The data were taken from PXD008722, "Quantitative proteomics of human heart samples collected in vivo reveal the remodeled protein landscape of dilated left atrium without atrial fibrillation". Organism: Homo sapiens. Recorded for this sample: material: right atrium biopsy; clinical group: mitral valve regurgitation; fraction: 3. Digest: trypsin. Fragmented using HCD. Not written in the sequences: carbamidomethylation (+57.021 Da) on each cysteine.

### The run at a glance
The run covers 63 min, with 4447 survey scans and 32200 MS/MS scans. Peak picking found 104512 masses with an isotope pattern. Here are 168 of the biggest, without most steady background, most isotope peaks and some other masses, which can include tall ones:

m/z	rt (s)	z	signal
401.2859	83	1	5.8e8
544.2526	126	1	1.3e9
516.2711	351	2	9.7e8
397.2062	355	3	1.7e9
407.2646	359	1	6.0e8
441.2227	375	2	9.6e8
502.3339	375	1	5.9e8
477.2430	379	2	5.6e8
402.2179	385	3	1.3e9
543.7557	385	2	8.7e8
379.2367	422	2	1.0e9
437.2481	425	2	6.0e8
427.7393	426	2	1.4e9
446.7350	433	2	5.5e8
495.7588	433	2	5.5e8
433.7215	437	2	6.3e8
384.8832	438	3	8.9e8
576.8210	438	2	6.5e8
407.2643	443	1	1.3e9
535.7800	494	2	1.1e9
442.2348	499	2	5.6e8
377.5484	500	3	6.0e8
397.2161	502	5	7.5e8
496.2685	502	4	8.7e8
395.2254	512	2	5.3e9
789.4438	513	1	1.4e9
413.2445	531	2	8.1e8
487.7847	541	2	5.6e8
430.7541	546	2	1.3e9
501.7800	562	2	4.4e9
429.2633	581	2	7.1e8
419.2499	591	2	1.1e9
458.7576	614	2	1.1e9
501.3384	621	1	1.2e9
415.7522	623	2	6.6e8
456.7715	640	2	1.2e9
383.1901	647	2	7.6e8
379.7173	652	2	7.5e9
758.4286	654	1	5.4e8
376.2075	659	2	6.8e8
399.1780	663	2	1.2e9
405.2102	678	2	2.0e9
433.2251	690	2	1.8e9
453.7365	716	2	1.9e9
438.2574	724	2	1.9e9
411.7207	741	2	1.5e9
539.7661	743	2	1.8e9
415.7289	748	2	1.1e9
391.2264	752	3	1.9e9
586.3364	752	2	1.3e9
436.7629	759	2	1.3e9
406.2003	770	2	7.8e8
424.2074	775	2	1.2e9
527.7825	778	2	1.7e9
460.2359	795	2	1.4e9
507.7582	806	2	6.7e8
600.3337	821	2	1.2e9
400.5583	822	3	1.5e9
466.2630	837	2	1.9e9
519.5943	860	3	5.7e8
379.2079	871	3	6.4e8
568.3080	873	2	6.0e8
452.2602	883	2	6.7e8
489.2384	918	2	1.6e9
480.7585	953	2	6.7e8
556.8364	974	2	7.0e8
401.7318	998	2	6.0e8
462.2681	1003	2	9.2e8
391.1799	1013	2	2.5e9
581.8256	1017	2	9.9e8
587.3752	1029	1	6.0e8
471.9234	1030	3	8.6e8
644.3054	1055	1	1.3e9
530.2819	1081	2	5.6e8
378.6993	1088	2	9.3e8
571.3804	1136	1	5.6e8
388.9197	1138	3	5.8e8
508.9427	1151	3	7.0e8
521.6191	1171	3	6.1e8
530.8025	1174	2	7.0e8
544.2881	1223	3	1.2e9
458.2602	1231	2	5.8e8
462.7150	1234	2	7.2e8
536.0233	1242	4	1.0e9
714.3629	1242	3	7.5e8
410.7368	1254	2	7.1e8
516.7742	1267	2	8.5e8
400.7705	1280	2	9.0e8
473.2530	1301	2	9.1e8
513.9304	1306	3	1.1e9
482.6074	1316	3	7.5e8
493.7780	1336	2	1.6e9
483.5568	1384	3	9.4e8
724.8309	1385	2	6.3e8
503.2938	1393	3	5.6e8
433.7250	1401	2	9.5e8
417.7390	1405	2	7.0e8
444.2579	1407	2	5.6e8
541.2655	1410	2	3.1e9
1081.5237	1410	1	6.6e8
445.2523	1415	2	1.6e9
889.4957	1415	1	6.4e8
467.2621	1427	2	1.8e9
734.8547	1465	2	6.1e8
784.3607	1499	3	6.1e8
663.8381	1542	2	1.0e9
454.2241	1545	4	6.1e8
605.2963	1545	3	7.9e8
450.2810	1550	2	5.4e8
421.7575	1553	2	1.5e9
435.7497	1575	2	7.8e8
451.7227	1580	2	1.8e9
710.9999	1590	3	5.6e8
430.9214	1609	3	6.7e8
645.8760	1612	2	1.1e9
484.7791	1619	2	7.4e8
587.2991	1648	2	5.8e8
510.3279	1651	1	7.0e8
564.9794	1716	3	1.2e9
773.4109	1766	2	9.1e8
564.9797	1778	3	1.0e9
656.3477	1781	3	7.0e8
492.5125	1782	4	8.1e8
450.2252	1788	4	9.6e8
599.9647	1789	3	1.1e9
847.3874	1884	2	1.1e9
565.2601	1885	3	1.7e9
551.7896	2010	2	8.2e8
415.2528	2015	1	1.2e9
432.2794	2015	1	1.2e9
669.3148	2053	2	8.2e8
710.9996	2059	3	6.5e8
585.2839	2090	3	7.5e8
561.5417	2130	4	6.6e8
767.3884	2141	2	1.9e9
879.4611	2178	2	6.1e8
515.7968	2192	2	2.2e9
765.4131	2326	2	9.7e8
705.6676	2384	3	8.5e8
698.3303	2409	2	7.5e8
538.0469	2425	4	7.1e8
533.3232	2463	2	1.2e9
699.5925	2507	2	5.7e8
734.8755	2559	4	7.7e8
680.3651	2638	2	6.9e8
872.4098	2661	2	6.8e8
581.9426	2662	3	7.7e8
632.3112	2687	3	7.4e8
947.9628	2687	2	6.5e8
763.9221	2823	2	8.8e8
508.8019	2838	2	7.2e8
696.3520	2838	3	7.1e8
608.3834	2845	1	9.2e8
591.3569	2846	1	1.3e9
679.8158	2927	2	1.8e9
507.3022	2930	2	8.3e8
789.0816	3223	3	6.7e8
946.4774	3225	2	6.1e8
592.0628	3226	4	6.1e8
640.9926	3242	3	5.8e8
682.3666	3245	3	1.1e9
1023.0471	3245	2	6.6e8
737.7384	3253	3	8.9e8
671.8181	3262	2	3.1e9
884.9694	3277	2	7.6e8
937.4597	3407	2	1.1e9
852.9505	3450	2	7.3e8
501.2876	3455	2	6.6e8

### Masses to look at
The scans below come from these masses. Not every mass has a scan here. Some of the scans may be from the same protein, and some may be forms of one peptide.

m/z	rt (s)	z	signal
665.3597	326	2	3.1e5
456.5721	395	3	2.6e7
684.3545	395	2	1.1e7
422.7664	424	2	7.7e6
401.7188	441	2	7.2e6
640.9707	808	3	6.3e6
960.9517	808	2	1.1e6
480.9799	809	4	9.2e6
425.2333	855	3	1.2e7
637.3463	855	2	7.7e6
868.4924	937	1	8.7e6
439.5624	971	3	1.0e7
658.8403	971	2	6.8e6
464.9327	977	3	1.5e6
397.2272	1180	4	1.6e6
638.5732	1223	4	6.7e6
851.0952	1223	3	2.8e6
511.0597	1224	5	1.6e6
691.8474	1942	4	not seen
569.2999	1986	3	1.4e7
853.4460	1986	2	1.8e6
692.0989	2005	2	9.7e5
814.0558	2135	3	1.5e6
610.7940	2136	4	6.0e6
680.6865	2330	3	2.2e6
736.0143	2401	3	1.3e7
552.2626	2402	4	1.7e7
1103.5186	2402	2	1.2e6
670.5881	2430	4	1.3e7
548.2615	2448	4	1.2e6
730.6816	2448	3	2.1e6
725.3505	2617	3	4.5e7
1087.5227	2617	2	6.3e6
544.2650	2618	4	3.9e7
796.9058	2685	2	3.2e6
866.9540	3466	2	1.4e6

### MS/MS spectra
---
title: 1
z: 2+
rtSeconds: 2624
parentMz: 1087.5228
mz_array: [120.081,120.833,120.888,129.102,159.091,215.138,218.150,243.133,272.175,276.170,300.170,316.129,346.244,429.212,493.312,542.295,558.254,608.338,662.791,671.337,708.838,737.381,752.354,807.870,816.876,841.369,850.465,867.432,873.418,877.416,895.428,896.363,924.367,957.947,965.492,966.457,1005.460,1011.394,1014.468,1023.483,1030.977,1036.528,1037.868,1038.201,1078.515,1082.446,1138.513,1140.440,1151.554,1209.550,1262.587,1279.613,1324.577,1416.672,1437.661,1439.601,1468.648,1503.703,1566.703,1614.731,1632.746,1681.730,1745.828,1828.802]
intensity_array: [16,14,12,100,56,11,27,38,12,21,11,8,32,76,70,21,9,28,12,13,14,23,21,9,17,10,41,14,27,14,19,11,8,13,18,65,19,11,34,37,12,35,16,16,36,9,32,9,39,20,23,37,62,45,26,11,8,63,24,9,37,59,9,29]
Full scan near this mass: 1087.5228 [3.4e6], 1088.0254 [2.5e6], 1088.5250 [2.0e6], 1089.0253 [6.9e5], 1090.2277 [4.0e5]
ID: IEWLESHQDADIEDFKAK [near certain, 99%]
Ions assigned:
218.150 y2
346.244 y3
493.312 y4
608.338 y5
737.381 y6
850.465 y7
965.492 y8
1036.528 y9
1151.554 y10
1279.613 y11
1416.672 y12
708.838 y12++
1503.703 y13
752.354 y13++
1632.746 y14
816.876 y14++
1745.828 y15
873.418 y15++
966.457 y16++
1030.977 y17++
243.133 b2
429.212 b3
542.295 b4
671.337 b5
895.428 b7
1023.483 b8
1138.513 b9
1209.550 b10
1324.577 b11
662.791 b11++
1437.661 b12
1566.703 b13
1681.730 b14
841.369 b14++
1828.802 b15
1014.468 b17++
129.102 y1-H2O
1262.587 y11-NH3
1614.731 y14-H2O
807.870 y14-H2O++
957.947 y16-NH3++
877.416 b7-H2O
215.138 a2
867.432 a7
1078.515 precursor-H2O++
272.175 internal WL-CO
276.170 internal FK
300.170 internal WL
316.129 internal EW
558.254 internal EWLE
120.081 imm. F
159.091 imm. W

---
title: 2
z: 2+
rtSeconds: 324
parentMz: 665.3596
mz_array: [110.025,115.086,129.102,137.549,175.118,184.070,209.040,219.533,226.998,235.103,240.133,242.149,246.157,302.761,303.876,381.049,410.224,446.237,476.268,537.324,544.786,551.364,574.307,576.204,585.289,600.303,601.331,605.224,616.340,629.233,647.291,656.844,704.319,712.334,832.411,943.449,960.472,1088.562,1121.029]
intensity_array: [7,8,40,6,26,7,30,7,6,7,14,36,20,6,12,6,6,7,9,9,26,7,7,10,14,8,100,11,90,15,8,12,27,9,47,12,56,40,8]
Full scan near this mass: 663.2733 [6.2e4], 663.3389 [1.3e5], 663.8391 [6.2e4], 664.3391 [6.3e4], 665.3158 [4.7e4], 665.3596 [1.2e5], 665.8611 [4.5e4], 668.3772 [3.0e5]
ID: LQKQKEEAEAR [near certain, 99%]
Ions assigned:
175.118 y1
246.157 y2
446.237 y4
704.319 y6
832.411 y7
960.472 y8
1088.562 y9
544.786 y9++
242.149 b2
943.449 y8-NH3
600.303 y10-NH3++
656.844 precursor-NH3++

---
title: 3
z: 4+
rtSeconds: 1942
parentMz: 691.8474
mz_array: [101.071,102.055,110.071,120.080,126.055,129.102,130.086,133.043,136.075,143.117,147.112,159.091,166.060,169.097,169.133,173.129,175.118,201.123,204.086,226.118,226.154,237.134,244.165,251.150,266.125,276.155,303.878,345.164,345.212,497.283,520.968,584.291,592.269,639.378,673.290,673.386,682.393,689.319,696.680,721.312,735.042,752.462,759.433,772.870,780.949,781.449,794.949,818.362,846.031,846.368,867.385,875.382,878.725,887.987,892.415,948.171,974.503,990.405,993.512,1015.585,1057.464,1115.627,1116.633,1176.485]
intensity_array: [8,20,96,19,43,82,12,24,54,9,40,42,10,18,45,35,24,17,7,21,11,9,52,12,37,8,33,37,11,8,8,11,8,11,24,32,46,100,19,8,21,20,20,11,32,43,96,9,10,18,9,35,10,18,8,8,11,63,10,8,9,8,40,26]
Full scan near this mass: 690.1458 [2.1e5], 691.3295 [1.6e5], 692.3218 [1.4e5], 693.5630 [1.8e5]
ID: RPRPGVSKDGLLSPGAWN(+0.98)GEPSGEGSR [very likely, 90%]
Ions assigned:
175.118 y1
592.269 y6
689.319 y7
345.164 y7++
818.362 y8
875.382 y9
990.405 y10
1176.485 y11
497.283 b9++
682.393 b13++
759.433 b15++
794.949 b16++
887.987 b17++
237.134 b2-NH3
673.386 b13-H2O++
226.118 internal PGA
102.055 imm. E
159.091 imm. W

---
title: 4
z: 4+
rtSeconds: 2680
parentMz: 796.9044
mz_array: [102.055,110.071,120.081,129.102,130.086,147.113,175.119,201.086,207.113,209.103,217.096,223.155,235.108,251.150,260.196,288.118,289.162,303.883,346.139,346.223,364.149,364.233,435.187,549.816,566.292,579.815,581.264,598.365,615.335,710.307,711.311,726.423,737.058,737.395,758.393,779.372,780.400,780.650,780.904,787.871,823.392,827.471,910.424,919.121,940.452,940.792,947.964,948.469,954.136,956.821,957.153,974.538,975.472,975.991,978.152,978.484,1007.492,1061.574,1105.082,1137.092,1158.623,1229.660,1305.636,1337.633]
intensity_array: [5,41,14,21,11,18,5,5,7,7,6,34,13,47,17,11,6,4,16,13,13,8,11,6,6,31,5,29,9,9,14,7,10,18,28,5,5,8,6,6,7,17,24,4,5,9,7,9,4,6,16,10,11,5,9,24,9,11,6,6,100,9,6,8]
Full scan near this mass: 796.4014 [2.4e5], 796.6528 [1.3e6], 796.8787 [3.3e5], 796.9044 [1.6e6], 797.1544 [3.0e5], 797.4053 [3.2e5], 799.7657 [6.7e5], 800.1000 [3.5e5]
ID: HLLSDQTDPFNRSPLTM(+15.99)DQIRPNTELK at M+2 [very likely, 85%]; alternatively other [long shot, 15%]
Ions assigned:
147.113 y1
260.196 y2
549.816 y9++
1137.092 y19++
758.393 y19+++
940.452 y24+++
978.152 y25+++
251.150 b2
364.233 b3
566.292 b5
910.424 b8
129.102 y1-H2O
130.086 y1-NH3
1105.082 y19-CH4SO++
346.223 b3-H2O
223.155 a2
780.400 precursor-CH4SO++++
102.055 imm. E
110.071 imm. H
120.081 imm. F
780.650 precursor-CH4SO++++ 13C
780.904 precursor-CH4SO++++ 13C2
940.792 y24+++ 13C
978.484 y25+++ 13C

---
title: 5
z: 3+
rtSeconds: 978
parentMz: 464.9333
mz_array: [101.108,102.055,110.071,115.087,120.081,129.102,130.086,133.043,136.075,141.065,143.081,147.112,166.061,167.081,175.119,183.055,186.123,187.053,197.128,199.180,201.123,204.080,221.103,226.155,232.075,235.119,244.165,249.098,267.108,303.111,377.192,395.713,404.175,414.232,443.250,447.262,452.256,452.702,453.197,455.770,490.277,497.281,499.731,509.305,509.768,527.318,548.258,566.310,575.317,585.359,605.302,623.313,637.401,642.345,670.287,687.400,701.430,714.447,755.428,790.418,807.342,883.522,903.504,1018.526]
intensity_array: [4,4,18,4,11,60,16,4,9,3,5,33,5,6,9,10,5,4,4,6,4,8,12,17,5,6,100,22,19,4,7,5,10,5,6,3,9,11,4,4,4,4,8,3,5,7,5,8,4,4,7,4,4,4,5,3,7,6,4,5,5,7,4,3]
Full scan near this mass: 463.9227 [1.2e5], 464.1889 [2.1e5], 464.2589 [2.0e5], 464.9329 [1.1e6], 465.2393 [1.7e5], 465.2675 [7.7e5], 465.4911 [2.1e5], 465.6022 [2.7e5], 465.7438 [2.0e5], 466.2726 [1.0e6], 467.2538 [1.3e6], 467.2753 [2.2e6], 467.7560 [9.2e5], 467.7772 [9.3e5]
ID: EHKLDGKLIDPK [near certain, 99%]
Ions assigned:
147.112 y1
244.165 y2
585.359 y5
443.250 y8++
267.108 b2
623.313 b5
575.317 b10++
129.102 y1-H2O
130.086 y1-NH3
226.155 y2-H2O
249.098 b2-H2O
377.192 b3-H2O
490.277 b4-H2O
605.302 b5-H2O
790.418 b7-H2O
395.713 b7-H2O++
903.504 b8-H2O
452.256 b8-H2O++
566.310 b10-H2O++
102.055 a1
186.123 internal GK
414.232 internal KLDG
101.108 imm. K
110.071 imm. H

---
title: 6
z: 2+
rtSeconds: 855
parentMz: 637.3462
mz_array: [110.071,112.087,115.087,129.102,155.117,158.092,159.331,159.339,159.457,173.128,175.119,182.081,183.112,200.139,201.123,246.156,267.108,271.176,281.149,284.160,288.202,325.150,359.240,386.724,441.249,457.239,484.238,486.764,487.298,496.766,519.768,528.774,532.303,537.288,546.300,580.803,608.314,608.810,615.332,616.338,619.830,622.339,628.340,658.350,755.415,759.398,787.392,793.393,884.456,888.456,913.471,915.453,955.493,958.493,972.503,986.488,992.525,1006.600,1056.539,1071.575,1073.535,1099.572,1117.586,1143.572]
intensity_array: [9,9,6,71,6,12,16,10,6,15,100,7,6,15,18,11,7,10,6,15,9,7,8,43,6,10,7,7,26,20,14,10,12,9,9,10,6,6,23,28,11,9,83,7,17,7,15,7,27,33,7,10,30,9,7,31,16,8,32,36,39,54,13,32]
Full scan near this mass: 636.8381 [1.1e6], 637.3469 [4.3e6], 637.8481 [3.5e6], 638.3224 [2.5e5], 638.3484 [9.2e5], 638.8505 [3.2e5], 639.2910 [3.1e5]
ID: LSTAEREQALR [near certain, 99%]
Ions assigned:
175.119 y1
288.202 y2
359.240 y3
487.298 y4
616.338 y5
386.724 y6++
486.764 y8++
537.288 y9++
580.803 y10++
201.123 b2
658.350 b6
787.392 b7
915.453 b8
986.488 b9
1099.572 b10
158.092 y1-NH3
271.176 y2-NH3
755.415 y6-NH3
884.456 y7-NH3
955.493 y8-NH3
1056.539 y9-NH3
528.774 y9-NH3++
1143.572 y10-NH3
183.112 b2-H2O
284.160 b3-H2O
484.238 b5-H2O
173.128 a2
759.398 a7
958.493 a9
1071.575 a10
628.340 precursor-H2O++
112.087 imm. R-NH3

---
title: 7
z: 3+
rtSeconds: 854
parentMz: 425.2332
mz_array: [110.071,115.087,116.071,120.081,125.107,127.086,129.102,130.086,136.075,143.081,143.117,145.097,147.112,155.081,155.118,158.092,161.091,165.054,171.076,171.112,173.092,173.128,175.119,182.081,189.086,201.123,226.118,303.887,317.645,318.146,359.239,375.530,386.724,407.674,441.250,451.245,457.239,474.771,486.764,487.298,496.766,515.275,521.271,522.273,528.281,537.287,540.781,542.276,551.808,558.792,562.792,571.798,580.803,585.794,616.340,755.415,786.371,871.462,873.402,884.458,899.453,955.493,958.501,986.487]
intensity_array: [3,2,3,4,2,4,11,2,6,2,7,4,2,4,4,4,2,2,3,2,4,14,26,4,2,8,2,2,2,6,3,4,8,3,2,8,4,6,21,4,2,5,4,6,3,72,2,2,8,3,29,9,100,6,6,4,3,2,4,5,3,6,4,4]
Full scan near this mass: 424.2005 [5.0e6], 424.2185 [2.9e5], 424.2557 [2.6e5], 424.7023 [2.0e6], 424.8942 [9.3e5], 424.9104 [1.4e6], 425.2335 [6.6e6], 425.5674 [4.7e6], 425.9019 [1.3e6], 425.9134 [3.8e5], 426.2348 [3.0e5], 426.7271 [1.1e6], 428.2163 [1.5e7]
Same neutral mass as scan 6, at another charge and at about the same time. The peaks in common include that scan's y1, y3, y4, y5, y6++, y8++, y9++ and y10++.
ID: LSTAEREQALR [near certain, 99%]
Ions assigned:
175.119 y1
359.239 y3
487.298 y4
616.340 y5
386.724 y6++
451.245 y7++
486.764 y8++
537.287 y9++
580.803 y10++
201.123 b2
986.487 b9
158.092 y1-NH3
755.415 y6-NH3
884.458 y7-NH3
955.493 y8-NH3
528.281 y9-H2O++
571.798 y10-H2O++
173.128 a2
145.097 internal TA-CO
155.081 internal TA-H2O
161.091 internal ST-CO
171.076 internal ST-H2O
173.092 internal TA
189.086 internal ST

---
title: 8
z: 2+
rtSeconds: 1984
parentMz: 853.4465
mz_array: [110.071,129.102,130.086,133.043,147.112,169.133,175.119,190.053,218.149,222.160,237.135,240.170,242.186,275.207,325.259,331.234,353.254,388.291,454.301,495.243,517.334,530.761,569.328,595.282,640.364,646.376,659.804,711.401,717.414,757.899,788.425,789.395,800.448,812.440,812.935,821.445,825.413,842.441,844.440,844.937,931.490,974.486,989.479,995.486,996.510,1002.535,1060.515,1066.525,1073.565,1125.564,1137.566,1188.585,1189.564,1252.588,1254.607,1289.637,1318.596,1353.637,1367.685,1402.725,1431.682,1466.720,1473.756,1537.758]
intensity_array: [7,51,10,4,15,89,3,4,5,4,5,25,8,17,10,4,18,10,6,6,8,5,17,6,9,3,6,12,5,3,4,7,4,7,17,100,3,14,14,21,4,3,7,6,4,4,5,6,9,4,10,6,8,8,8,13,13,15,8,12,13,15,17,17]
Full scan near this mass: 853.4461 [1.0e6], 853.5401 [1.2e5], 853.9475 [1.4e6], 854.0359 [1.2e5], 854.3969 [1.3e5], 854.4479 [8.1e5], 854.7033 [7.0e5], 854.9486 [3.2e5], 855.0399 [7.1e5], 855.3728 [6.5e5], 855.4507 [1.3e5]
ID: (+42.01)-M(+15.99)AVESRVTQEEIKK [very likely, 90%]
Ions assigned:
147.112 y1
275.207 y2
388.291 y3
517.334 y4
646.376 y5
190.053 b1
1060.515 b9
530.761 b9++
1189.564 b10
595.282 b10++
1318.596 b11
659.804 b11++
1431.682 b12
129.102 y1-H2O
130.086 y1-NH3
996.510 b9-CH4SO
1367.685 b12-CH4SO
821.445 precursor-CH4SO++
844.440 precursor-H2O++
844.937 precursor-NH3++

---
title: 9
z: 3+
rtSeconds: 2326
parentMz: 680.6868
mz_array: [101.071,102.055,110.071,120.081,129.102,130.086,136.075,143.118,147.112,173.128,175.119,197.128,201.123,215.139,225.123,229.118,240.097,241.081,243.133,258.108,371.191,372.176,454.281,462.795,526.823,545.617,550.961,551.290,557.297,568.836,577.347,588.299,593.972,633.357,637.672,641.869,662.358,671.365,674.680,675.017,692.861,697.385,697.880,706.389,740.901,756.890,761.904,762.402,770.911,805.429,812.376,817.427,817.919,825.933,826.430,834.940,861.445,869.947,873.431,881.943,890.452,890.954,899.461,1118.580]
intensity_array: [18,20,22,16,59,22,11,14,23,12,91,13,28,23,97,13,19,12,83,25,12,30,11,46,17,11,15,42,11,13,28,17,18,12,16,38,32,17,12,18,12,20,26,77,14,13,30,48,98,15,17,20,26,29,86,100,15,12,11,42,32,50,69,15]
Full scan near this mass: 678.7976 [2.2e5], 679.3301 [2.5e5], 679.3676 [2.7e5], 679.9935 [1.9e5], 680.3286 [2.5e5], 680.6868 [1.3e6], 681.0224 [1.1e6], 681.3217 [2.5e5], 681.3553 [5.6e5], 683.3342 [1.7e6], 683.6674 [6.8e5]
ID: (+42.01)-SLEQEEETQPGRLLGRR [near certain, 99%]
Ions assigned:
175.119 y1
462.795 y8++
526.823 y9++
577.347 y10++
641.869 y11++
706.389 y12++
770.911 y13++
834.940 y14++
899.461 y15++
637.672 y16+++
243.133 b2
372.176 b3
454.281 y8-NH3++
568.836 y10-NH3++
633.357 y11-NH3++
697.385 y12-H2O++
697.880 y12-NH3++
761.904 y13-H2O++
762.402 y13-NH3++
825.933 y14-H2O++
826.430 y14-NH3++
890.452 y15-H2O++
890.954 y15-NH3++
225.123 b2-H2O
102.055 a1
215.139 a2
674.680 precursor-H2O+++
240.097 internal EQ-H2O
258.108 internal EQ
371.191 internal LEQ
101.071 imm. Q
675.017 precursor-H2O+++ 13C

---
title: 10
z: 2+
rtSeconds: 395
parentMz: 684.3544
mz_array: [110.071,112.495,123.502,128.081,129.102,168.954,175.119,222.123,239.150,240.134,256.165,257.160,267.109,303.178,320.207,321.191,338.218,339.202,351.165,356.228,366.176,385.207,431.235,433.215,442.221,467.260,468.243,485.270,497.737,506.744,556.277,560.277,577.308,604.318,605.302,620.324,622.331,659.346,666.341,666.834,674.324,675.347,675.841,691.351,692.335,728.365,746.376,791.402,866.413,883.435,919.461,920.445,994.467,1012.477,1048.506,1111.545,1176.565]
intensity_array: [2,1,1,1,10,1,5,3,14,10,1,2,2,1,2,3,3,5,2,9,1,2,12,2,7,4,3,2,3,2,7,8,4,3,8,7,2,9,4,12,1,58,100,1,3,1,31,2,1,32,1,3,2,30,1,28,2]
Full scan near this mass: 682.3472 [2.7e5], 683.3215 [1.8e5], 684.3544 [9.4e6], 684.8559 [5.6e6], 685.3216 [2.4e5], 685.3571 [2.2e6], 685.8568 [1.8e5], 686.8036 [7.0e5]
ID: QKVEHSVEGAQR [near certain, 99%]
Ions assigned:
175.119 y1
303.178 y2
431.235 y4
560.277 y5
659.346 y6
746.376 y7
883.435 y8
442.221 y8++
1012.477 y9
506.744 y9++
1111.545 y10
556.277 y10++
620.324 y11++
257.160 b2
356.228 b3
485.270 b4
622.331 b5
728.365 y7-H2O
866.413 y8-NH3
433.215 y8-H2O++
994.467 y9-H2O
497.737 y9-H2O++
239.150 b2-H2O
240.134 b2-NH3
338.218 b3-H2O
339.202 b3-NH3
467.260 b4-H2O
468.243 b4-NH3
604.318 b5-H2O
605.302 b5-NH3
691.351 b6-H2O
692.335 b6-NH3
791.402 b7-NH3
919.461 b8-H2O
920.445 b8-NH3
1048.506 b10-NH3
1176.565 b11-NH3
675.347 precursor-H2O++
675.841 precursor-NH3++
267.109 internal EH
366.176 internal VEH
110.071 imm. H

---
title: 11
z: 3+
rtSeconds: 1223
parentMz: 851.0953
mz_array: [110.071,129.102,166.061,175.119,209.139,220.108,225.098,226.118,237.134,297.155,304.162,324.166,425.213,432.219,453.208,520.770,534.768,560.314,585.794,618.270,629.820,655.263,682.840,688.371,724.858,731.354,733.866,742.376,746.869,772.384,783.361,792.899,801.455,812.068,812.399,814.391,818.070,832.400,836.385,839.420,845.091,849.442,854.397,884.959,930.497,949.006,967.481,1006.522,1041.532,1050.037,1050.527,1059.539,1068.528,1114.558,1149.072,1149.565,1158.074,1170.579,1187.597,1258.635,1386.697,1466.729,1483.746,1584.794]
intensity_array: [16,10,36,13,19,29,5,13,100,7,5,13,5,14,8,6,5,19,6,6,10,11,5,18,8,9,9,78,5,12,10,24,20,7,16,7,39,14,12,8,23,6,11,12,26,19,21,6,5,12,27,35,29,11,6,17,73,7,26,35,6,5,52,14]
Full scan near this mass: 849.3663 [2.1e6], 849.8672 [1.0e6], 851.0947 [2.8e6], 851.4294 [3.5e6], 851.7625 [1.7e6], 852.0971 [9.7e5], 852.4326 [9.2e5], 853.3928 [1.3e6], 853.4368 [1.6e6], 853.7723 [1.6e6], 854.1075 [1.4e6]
ID: VHSESDKAITPQAQEELQKQER [near certain, 99%]
Ions assigned:
175.119 y1
304.162 y2
432.219 y3
560.314 y4
688.371 y5
801.455 y6
930.497 y7
1059.539 y8
1187.597 y9
1258.635 y10
629.820 y10++
1386.697 y11
1483.746 y12
742.376 y12++
1584.794 y13
792.899 y13++
849.442 y14++
884.959 y15++
949.006 y16++
1006.522 y17++
1050.037 y18++
1114.558 y19++
1158.074 y20++
772.384 y20+++
818.070 y21+++
237.134 b2
324.166 b3
453.208 b4
655.263 b6
783.361 b7
854.397 b8
967.481 b9
1068.528 b10
534.768 b10++
682.840 b13++
746.869 b14++
1041.532 y8-H2O
1170.579 y9-NH3
585.794 y9-NH3++
1466.729 y12-NH3
733.866 y12-NH3++
1149.072 y20-H2O++
1149.565 y20-NH3++
836.385 b8-H2O
1050.527 b10-H2O
209.139 a2
425.213 a4
845.091 precursor-H2O+++
225.098 internal HS
226.118 internal PQ
297.155 internal PQA
110.071 imm. H

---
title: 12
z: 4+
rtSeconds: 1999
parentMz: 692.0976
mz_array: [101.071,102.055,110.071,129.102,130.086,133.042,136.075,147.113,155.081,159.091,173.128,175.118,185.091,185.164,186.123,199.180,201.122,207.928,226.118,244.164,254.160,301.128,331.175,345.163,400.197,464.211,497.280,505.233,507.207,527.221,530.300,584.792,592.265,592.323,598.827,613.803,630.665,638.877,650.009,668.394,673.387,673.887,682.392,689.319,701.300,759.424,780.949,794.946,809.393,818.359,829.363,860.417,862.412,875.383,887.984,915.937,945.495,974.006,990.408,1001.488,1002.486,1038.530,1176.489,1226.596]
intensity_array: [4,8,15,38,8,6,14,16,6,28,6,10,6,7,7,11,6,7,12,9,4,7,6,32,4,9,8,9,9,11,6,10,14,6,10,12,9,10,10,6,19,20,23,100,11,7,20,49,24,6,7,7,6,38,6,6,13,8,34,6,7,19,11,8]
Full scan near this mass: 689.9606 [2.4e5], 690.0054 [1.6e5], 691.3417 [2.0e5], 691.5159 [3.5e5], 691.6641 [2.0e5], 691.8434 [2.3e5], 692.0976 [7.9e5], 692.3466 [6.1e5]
ID: RPRPGVSKDGLLSPGAWN(+0.98)GEPSGEGSR at M+1 [very likely, 90%]
Ions assigned:
175.118 y1
505.233 y5
592.265 y6
689.319 y7
345.163 y7++
818.359 y8
875.383 y9
990.408 y10
1176.489 y11
701.300 y14++
254.160 b2
497.280 b9++
638.877 b12++
682.392 b13++
759.424 b15++
794.946 b16++
530.300 b16+++
887.984 b17++
592.323 b17+++
945.495 b18++
630.665 b18+++
974.006 b19++
1038.530 b20++
673.387 b13-H2O++
155.081 internal PG
173.128 internal LS-CO
185.091 internal SP
201.122 internal LS
226.118 internal PGA
527.221 internal PGAWN(+0.98)
102.055 imm. E
159.091 imm. W
673.887 b13-H2O++ 13C

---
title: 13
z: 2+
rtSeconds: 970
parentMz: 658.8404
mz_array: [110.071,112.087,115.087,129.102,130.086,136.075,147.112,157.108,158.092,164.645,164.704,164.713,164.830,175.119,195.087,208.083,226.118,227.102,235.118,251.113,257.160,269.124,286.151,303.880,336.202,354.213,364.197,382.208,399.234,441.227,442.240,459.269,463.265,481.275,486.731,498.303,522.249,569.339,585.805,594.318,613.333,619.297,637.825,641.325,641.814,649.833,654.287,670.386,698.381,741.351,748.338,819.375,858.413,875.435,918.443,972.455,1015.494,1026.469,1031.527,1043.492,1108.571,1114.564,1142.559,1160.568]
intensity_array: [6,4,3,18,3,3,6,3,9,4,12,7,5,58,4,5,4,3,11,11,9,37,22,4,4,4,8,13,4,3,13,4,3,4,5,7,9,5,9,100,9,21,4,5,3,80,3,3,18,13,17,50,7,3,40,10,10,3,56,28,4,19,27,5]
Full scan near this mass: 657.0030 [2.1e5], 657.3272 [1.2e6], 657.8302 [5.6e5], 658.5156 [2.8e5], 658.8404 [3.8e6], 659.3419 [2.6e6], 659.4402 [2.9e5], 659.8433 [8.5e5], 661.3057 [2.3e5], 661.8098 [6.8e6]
ID: ERIVAECNAVR [near certain, 99%]
Ions assigned:
175.119 y1
459.269 y4
619.297 y5
748.338 y6
819.375 y7
918.443 y8
1031.527 y9
594.318 y10++
286.151 b2
399.234 b3
498.303 b4
569.339 b5
698.381 b6
858.413 b7
972.455 b8
486.731 b8++
1043.492 b9
522.249 b9++
1142.559 b10
157.108 y1-H2O
158.092 y1-NH3
257.160 y2-NH3
442.240 y4-NH3
585.805 y10-NH3++
269.124 b2-NH3
382.208 b3-NH3
481.275 b4-NH3
1026.469 b9-NH3
670.386 a6
1015.494 a9
1114.564 a10
649.833 precursor-H2O++
112.087 imm. R-NH3

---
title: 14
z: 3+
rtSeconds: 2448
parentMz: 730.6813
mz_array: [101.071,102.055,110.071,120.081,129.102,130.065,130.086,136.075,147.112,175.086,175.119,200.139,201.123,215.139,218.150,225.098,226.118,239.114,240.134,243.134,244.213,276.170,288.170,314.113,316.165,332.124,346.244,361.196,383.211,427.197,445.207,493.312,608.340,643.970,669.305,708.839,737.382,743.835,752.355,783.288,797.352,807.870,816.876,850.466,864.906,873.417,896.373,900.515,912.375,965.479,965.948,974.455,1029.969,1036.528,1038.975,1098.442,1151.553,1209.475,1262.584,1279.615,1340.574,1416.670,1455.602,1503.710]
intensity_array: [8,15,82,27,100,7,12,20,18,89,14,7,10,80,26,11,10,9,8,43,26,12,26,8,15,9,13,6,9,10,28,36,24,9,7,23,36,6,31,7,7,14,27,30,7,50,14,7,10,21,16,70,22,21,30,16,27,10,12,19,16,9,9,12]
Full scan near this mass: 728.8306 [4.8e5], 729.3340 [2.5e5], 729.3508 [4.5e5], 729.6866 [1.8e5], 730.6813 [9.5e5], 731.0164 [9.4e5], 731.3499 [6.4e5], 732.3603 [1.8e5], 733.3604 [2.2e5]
Against scan 1, the neutral mass is about 15.99 Da heavier. The peaks in common include that scan's y10, y11, y12, y12++, y13, y13++, y14++ and y15++. Moved by the same mass, divided by the ion's charge: that scan's b3 to 445.207, b11 to 1340.574, y16++ to 974.455, y17++ to 1038.975.
ID: IEW(+15.99)LESHQDADIEDFKAK [very likely, 90%]
Ions assigned:
147.112 y1
218.150 y2
346.244 y3
493.312 y4
608.340 y5
737.382 y6
850.466 y7
1036.528 y9
1151.553 y10
1279.615 y11
1416.670 y12
708.839 y12++
1503.710 y13
752.355 y13++
816.876 y14++
873.417 y15++
974.455 y16++
1038.975 y17++
243.134 b2
445.207 b3
1340.574 b11
129.102 y1-H2O
130.086 y1-NH3
200.139 y2-H2O
201.123 y2-NH3
1262.584 y11-NH3
743.835 y13-NH3++
807.870 y14-H2O++
864.906 y15-NH3++
965.948 y16-NH3++
1029.969 y17-H2O++
427.197 b3-H2O
215.139 a2
225.098 internal SH
276.170 internal FK
288.170 internal W(+15.99)L-CO
314.113 internal EW(+15.99)-H2O
316.165 internal W(+15.99)L
332.124 internal EW(+15.99)
101.071 imm. Q
102.055 imm. E
110.071 imm. H
120.081 imm. F

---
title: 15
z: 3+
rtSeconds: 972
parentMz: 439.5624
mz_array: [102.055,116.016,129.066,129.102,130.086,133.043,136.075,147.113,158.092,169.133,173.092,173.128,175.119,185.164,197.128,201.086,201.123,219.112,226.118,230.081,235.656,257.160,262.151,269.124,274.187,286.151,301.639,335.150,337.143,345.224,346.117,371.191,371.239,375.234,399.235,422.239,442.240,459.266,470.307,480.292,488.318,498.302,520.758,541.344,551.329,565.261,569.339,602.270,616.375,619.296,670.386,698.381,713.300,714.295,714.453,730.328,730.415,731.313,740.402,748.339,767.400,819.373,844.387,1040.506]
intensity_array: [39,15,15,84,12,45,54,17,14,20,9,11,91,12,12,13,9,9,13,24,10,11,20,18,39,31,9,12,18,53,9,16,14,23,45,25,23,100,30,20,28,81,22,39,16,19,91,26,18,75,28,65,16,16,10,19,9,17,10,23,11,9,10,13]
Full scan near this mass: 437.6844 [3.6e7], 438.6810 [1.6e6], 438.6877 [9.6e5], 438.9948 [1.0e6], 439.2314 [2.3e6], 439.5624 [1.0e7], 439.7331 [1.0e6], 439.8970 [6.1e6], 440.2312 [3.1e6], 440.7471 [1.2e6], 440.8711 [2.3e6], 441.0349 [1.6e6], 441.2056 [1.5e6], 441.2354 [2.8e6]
The same neutral mass as scan 13, in a different charge state and at about the same time. The peaks in common include that scan's b4, b5, b6, y1, y4, y5, y6 and y7.
ID: ERIVAECNAVR [near certain, 99%]
Ions assigned:
175.119 y1
274.187 y2
345.224 y3
459.266 y4
619.296 y5
748.339 y6
819.373 y7
286.151 b2
399.235 b3
498.302 b4
569.339 b5
698.381 b6
158.092 y1-NH3
257.160 y2-NH3
442.240 y4-NH3
602.270 y5-NH3
301.639 y5-NH3++
730.328 y6-H2O
731.313 y6-NH3
269.124 b2-NH3
480.292 b4-H2O
551.329 b5-H2O
102.055 a1
371.239 a3
470.307 a4
541.344 a5
670.386 a6
173.092 internal AE-CO
201.086 internal AE
346.117 internal CNA
133.043 imm. C(cam)

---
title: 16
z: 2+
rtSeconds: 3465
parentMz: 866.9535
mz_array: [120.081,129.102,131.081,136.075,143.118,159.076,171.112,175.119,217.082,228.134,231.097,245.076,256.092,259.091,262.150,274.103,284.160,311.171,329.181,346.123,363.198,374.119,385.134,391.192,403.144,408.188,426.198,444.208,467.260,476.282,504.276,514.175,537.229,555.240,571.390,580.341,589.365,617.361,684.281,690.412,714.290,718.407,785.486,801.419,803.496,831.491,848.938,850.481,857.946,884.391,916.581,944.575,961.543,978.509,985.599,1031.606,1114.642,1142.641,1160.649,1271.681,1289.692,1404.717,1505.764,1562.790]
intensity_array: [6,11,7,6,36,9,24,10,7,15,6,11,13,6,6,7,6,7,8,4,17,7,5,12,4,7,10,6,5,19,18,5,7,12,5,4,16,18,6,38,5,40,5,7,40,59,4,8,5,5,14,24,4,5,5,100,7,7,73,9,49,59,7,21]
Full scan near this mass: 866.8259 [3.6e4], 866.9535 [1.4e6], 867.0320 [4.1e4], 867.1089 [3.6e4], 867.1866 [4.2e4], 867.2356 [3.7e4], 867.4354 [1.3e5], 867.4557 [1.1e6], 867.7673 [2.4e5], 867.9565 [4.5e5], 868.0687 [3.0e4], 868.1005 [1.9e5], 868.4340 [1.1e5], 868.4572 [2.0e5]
ID: GLGTDEES(+27.99)ILTLLTSR [toss-up, 50%]; alternatively GLGTDEESILTLLT(+27.99)SR [long shot, 15%]; alternatively GLGTDEESILT(+27.99)LLTSR [long shot, 15%]; alternatively other [long shot, 20%]
Ions assigned (best match):
175.119 y1
262.150 y2
363.198 y3
476.282 y4
589.365 y5
690.412 y6
803.496 y7
916.581 y8
1031.606 y9
1160.649 y10
1289.692 y11
1404.717 y12
1505.764 y13
1562.790 y14
171.112 b2
228.134 b3
329.181 b4
444.208 b5
785.486 y7-H2O
1142.641 y10-H2O
1271.681 y11-H2O
311.171 b4-H2O
426.198 b5-H2O
555.240 b6-H2O
684.281 b7-H2O
143.118 a2
857.946 precursor-H2O++
131.081 internal GT-CO
159.076 internal GT
217.082 internal TD
231.097 internal EE-CO
245.076 internal DE
256.092 internal GTD-H2O
259.091 internal EE
274.103 internal GTD
346.123 internal TDE
374.119 internal DEE
403.144 internal GTDE

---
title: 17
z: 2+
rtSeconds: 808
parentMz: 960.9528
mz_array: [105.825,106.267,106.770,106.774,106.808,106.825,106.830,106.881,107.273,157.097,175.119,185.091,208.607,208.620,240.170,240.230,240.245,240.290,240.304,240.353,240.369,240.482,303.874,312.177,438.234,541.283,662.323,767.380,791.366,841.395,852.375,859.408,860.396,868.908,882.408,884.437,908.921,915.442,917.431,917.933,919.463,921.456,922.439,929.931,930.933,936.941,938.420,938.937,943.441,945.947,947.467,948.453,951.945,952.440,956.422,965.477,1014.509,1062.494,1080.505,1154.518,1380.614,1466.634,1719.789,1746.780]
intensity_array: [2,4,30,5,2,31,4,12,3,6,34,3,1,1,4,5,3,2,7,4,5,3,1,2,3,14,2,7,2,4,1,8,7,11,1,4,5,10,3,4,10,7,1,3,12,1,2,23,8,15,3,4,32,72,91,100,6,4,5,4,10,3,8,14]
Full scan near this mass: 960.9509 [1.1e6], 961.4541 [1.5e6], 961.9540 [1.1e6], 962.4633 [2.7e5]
ID: SPPGVCSRDPTPEQTHR [near certain, 99%]
Ions assigned:
175.119 y1
312.177 y2
541.283 y4
767.380 y6
965.477 y8
1080.505 y9
662.323 y11++
868.908 y15++
917.431 y16++
185.091 b2
438.234 b5
841.395 b8
956.422 b9
1154.518 b11
1380.614 b13
1746.780 b16
947.467 y8-H2O
948.453 y8-NH3
1062.494 y9-H2O
1466.634 y12-NH3
1719.789 y15-NH3
860.396 y15-NH3++
908.921 y16-NH3++
938.420 b9-H2O
157.097 a2
951.945 precursor-H2O++
952.440 precursor-NH3++
917.933 y16++ 13C

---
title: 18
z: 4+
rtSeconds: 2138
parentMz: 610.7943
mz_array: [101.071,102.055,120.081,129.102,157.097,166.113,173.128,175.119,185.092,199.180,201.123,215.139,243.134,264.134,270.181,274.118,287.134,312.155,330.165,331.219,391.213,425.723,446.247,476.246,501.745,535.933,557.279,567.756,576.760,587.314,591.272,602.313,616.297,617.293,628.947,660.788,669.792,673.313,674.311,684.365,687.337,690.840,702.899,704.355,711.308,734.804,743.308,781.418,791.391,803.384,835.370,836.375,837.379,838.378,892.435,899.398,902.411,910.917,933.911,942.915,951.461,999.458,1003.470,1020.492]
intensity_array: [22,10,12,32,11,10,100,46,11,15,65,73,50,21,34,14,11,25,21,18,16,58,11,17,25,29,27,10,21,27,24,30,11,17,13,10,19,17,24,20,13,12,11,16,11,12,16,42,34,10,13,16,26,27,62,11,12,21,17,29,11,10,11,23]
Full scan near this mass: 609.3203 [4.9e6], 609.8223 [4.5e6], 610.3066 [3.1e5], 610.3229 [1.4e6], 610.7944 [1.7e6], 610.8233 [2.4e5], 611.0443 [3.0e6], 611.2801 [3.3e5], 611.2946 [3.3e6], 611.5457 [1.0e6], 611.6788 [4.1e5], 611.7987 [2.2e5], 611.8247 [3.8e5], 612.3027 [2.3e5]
ID: LESIISGAALM(+15.99)ADSSCTRDDRR [near certain, 99%]
Ions assigned:
175.119 y1
331.219 y2
166.113 y2++
446.247 y3
576.760 y9++
669.792 y11++
743.308 y12++
835.370 y14++
899.398 y16++
942.915 y17++
628.947 y17+++
999.458 y18++
243.134 b2
330.165 b3
567.756 y9-H2O++
660.788 y11-H2O++
711.308 y12-CH4SO++
910.917 y17-CH4SO++
933.911 y17-H2O++
312.155 b3-H2O
215.139 a2
287.134 internal SGAA
102.055 imm. E

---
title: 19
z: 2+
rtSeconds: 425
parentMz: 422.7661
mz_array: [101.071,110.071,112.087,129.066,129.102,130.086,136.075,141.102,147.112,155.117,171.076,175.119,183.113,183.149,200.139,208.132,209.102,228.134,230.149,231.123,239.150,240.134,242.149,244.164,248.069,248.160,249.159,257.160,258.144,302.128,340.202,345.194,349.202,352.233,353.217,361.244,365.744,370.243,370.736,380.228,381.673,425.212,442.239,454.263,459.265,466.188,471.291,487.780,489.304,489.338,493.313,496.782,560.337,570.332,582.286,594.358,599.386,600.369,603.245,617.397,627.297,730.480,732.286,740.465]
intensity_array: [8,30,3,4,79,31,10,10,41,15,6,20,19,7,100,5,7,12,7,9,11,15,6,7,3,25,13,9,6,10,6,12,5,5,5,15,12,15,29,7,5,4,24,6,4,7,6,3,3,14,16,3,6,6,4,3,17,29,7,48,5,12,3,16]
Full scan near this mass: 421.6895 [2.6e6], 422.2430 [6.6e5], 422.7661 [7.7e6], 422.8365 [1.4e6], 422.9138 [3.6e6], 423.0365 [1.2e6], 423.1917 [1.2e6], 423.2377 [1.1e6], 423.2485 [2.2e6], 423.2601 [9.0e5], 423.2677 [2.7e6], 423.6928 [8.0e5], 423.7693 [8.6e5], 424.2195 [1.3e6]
ID: NIQKITK [near certain, 98%]
Ions assigned:
147.112 y1
248.160 y2
361.244 y3
489.338 y4
617.397 y5
730.480 y6
365.744 y6++
228.134 b2
129.102 y1-H2O
130.086 y1-NH3
230.149 y2-H2O
599.386 y5-H2O
600.369 y5-NH3
200.139 a2
242.149 internal IQ
257.160 internal QK
370.243 internal IQK
471.291 internal QKIT
101.071 imm. Q
Probable co-eluting peptide: RLGDKHATLQK, charge 3, m/z 422.91; its peaks: b4 442.239, y4 489.304, y5 560.337, b5 570.332

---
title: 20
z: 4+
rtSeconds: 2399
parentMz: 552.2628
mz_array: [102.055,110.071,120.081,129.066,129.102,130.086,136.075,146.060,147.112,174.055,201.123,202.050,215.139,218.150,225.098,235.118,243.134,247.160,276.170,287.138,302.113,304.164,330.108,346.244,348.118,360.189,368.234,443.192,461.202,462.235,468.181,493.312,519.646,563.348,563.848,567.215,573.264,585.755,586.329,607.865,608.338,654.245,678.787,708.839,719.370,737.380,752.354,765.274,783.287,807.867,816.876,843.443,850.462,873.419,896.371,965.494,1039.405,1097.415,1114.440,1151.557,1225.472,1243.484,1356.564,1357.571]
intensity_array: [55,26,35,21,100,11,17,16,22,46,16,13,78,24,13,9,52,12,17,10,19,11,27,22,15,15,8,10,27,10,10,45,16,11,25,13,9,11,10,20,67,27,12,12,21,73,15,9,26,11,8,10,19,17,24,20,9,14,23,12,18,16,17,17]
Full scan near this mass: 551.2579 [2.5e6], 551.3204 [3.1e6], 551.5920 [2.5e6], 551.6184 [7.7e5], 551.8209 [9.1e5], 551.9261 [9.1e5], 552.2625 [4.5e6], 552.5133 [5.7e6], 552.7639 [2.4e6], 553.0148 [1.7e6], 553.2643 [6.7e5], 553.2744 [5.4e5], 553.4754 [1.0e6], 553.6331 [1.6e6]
Compared with scan 1, this peptide measures about 31.99 Da heavier. The peaks in common include that scan's y6, y7, y8, y10, y12++, y13++, y14++ and y15++. Shifted by that mass, divided by the ion's charge: that scan's b3 to 461.202, b11 to 1356.564, b11++ to 678.787.
ID: IEW(+31.99)LESHQDADIEDFKAK [very likely, 90%]
Ions assigned:
147.112 y1
218.150 y2
346.244 y3
493.312 y4
247.160 y4++
608.338 y5
737.380 y6
850.462 y7
965.494 y8
1151.557 y10
708.839 y12++
752.354 y13++
816.876 y14++
873.419 y15++
243.134 b2
461.202 b3
585.755 b9++
1356.564 b11
678.787 b11++
129.102 y1-H2O
130.086 y1-NH3
201.123 y2-NH3
719.370 y6-H2O
360.189 y6-H2O++
807.867 y14-H2O++
443.192 b3-H2O
215.139 a2
225.098 internal SH
276.170 internal FK
330.108 internal EW(+31.99)-H2O
348.118 internal EW(+31.99)
462.235 internal DFKA
468.181 internal SHQD
102.055 imm. E
110.071 imm. H
120.081 imm. F
1357.571 b11 13C

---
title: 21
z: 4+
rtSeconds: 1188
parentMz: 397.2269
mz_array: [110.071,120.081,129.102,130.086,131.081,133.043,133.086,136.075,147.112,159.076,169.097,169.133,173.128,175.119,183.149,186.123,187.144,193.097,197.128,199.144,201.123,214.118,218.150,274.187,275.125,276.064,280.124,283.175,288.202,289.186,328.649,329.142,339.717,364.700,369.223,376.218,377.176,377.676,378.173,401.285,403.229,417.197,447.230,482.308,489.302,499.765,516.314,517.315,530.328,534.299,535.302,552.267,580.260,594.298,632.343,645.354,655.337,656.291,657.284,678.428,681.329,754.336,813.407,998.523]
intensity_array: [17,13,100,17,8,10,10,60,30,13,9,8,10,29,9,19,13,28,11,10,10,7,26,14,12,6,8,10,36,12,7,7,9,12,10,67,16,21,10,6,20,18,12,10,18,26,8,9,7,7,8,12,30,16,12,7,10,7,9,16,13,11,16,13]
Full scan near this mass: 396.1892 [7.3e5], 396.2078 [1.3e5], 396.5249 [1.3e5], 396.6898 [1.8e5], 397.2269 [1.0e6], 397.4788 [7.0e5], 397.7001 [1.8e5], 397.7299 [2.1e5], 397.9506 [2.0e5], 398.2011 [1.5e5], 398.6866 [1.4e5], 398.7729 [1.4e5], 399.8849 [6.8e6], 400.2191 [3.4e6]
ID: GKGPLKNTSDVISAAK [very likely, 90%]
Ions assigned:
147.112 y1
218.150 y2
289.186 y3
376.218 y4
489.302 y5
186.123 b2
998.523 b10
499.765 b10++
129.102 y1-H2O
130.086 y1-NH3
201.123 y2-NH3
169.097 b2-NH3
283.175 internal KGP

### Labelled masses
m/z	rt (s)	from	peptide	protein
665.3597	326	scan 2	LQKQKEEAEAR	MAP7D1
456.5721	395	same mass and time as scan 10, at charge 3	QKVEHSVEGAQR	JPH2
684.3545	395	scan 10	QKVEHSVEGAQR	JPH2
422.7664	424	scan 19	NIQKITK	ATP5F1C (or a close relative)
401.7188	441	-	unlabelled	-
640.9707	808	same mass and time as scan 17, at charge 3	SPPGVCSRDPTPEQTHR	SERPINF2
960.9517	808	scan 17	SPPGVCSRDPTPEQTHR	SERPINF2
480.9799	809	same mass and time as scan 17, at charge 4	SPPGVCSRDPTPEQTHR	SERPINF2
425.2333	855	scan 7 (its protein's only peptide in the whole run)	LSTAEREQALR	CCDC22 (rests on one peptide)
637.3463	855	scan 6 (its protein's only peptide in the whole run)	LSTAEREQALR	CCDC22 (rests on one peptide)
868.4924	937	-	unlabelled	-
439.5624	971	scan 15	ERIVAECNAVR	CTNNA1 (or a close relative)
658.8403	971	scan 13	ERIVAECNAVR	CTNNA1 (or a close relative)
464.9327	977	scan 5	EHKLDGKLIDPK	HNRNPDL
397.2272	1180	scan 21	GKGPLKNTSDVISAAK	CTNNA1
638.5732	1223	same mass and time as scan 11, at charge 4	VHSESDKAITPQAQEELQKQER	AKAP12
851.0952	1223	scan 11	VHSESDKAITPQAQEELQKQER	AKAP12
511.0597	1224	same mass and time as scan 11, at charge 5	VHSESDKAITPQAQEELQKQER	AKAP12
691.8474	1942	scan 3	RPRPGVSKDGLLSPGAWN(+0.98)GEPSGEGSR	JPH2
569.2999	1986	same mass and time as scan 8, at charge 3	(+42.01)-M(+15.99)AVESRVTQEEIKK	SAP18
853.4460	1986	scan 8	(+42.01)-M(+15.99)AVESRVTQEEIKK	SAP18
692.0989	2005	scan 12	RPRPGVSKDGLLSPGAWN(+0.98)GEPSGEGSR at M+1	JPH2
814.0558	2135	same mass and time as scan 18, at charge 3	LESIISGAALM(+15.99)ADSSCTRDDRR	CTNNA1 (or a close relative)
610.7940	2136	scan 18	LESIISGAALM(+15.99)ADSSCTRDDRR	CTNNA1 (or a close relative)
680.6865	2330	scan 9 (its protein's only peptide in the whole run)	(+42.01)-SLEQEEETQPGRLLGRR	SFXN4 (rests on one peptide)
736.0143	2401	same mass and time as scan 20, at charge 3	IEW(+31.99)LESHQDADIEDFKAK	HSPA5
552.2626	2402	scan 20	IEW(+31.99)LESHQDADIEDFKAK	HSPA5
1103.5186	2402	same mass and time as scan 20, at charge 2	IEW(+31.99)LESHQDADIEDFKAK	HSPA5
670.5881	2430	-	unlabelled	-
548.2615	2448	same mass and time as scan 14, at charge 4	IEW(+15.99)LESHQDADIEDFKAK	HSPA5
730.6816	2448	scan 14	IEW(+15.99)LESHQDADIEDFKAK	HSPA5
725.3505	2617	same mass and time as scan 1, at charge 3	IEWLESHQDADIEDFKAK	HSPA5
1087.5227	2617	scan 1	IEWLESHQDADIEDFKAK	HSPA5
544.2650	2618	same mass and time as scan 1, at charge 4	IEWLESHQDADIEDFKAK	HSPA5
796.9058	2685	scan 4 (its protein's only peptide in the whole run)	HLLSDQTDPFNRSPLTM(+15.99)DQIRPNTELK at M+2	UBE4A (rests on one peptide)
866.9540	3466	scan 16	GLGTDEES(+27.99)ILTLLTSR (site uncertain)	ANXA5

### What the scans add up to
- Scans 3, 10 and 12: 2 peptides of Junctophilin-2 (JPH2, Q9BR39). These scans cover residues 364-375 and 496-522 of its 696 residues.
- Scans 13, 15, 18 and 21: 3 peptides of Catenin alpha-1 (CTNNA1, P35221). These scans cover residues 309-341 and 732-747 of its 906 residues. 2 of the peptides could also come from a close relative.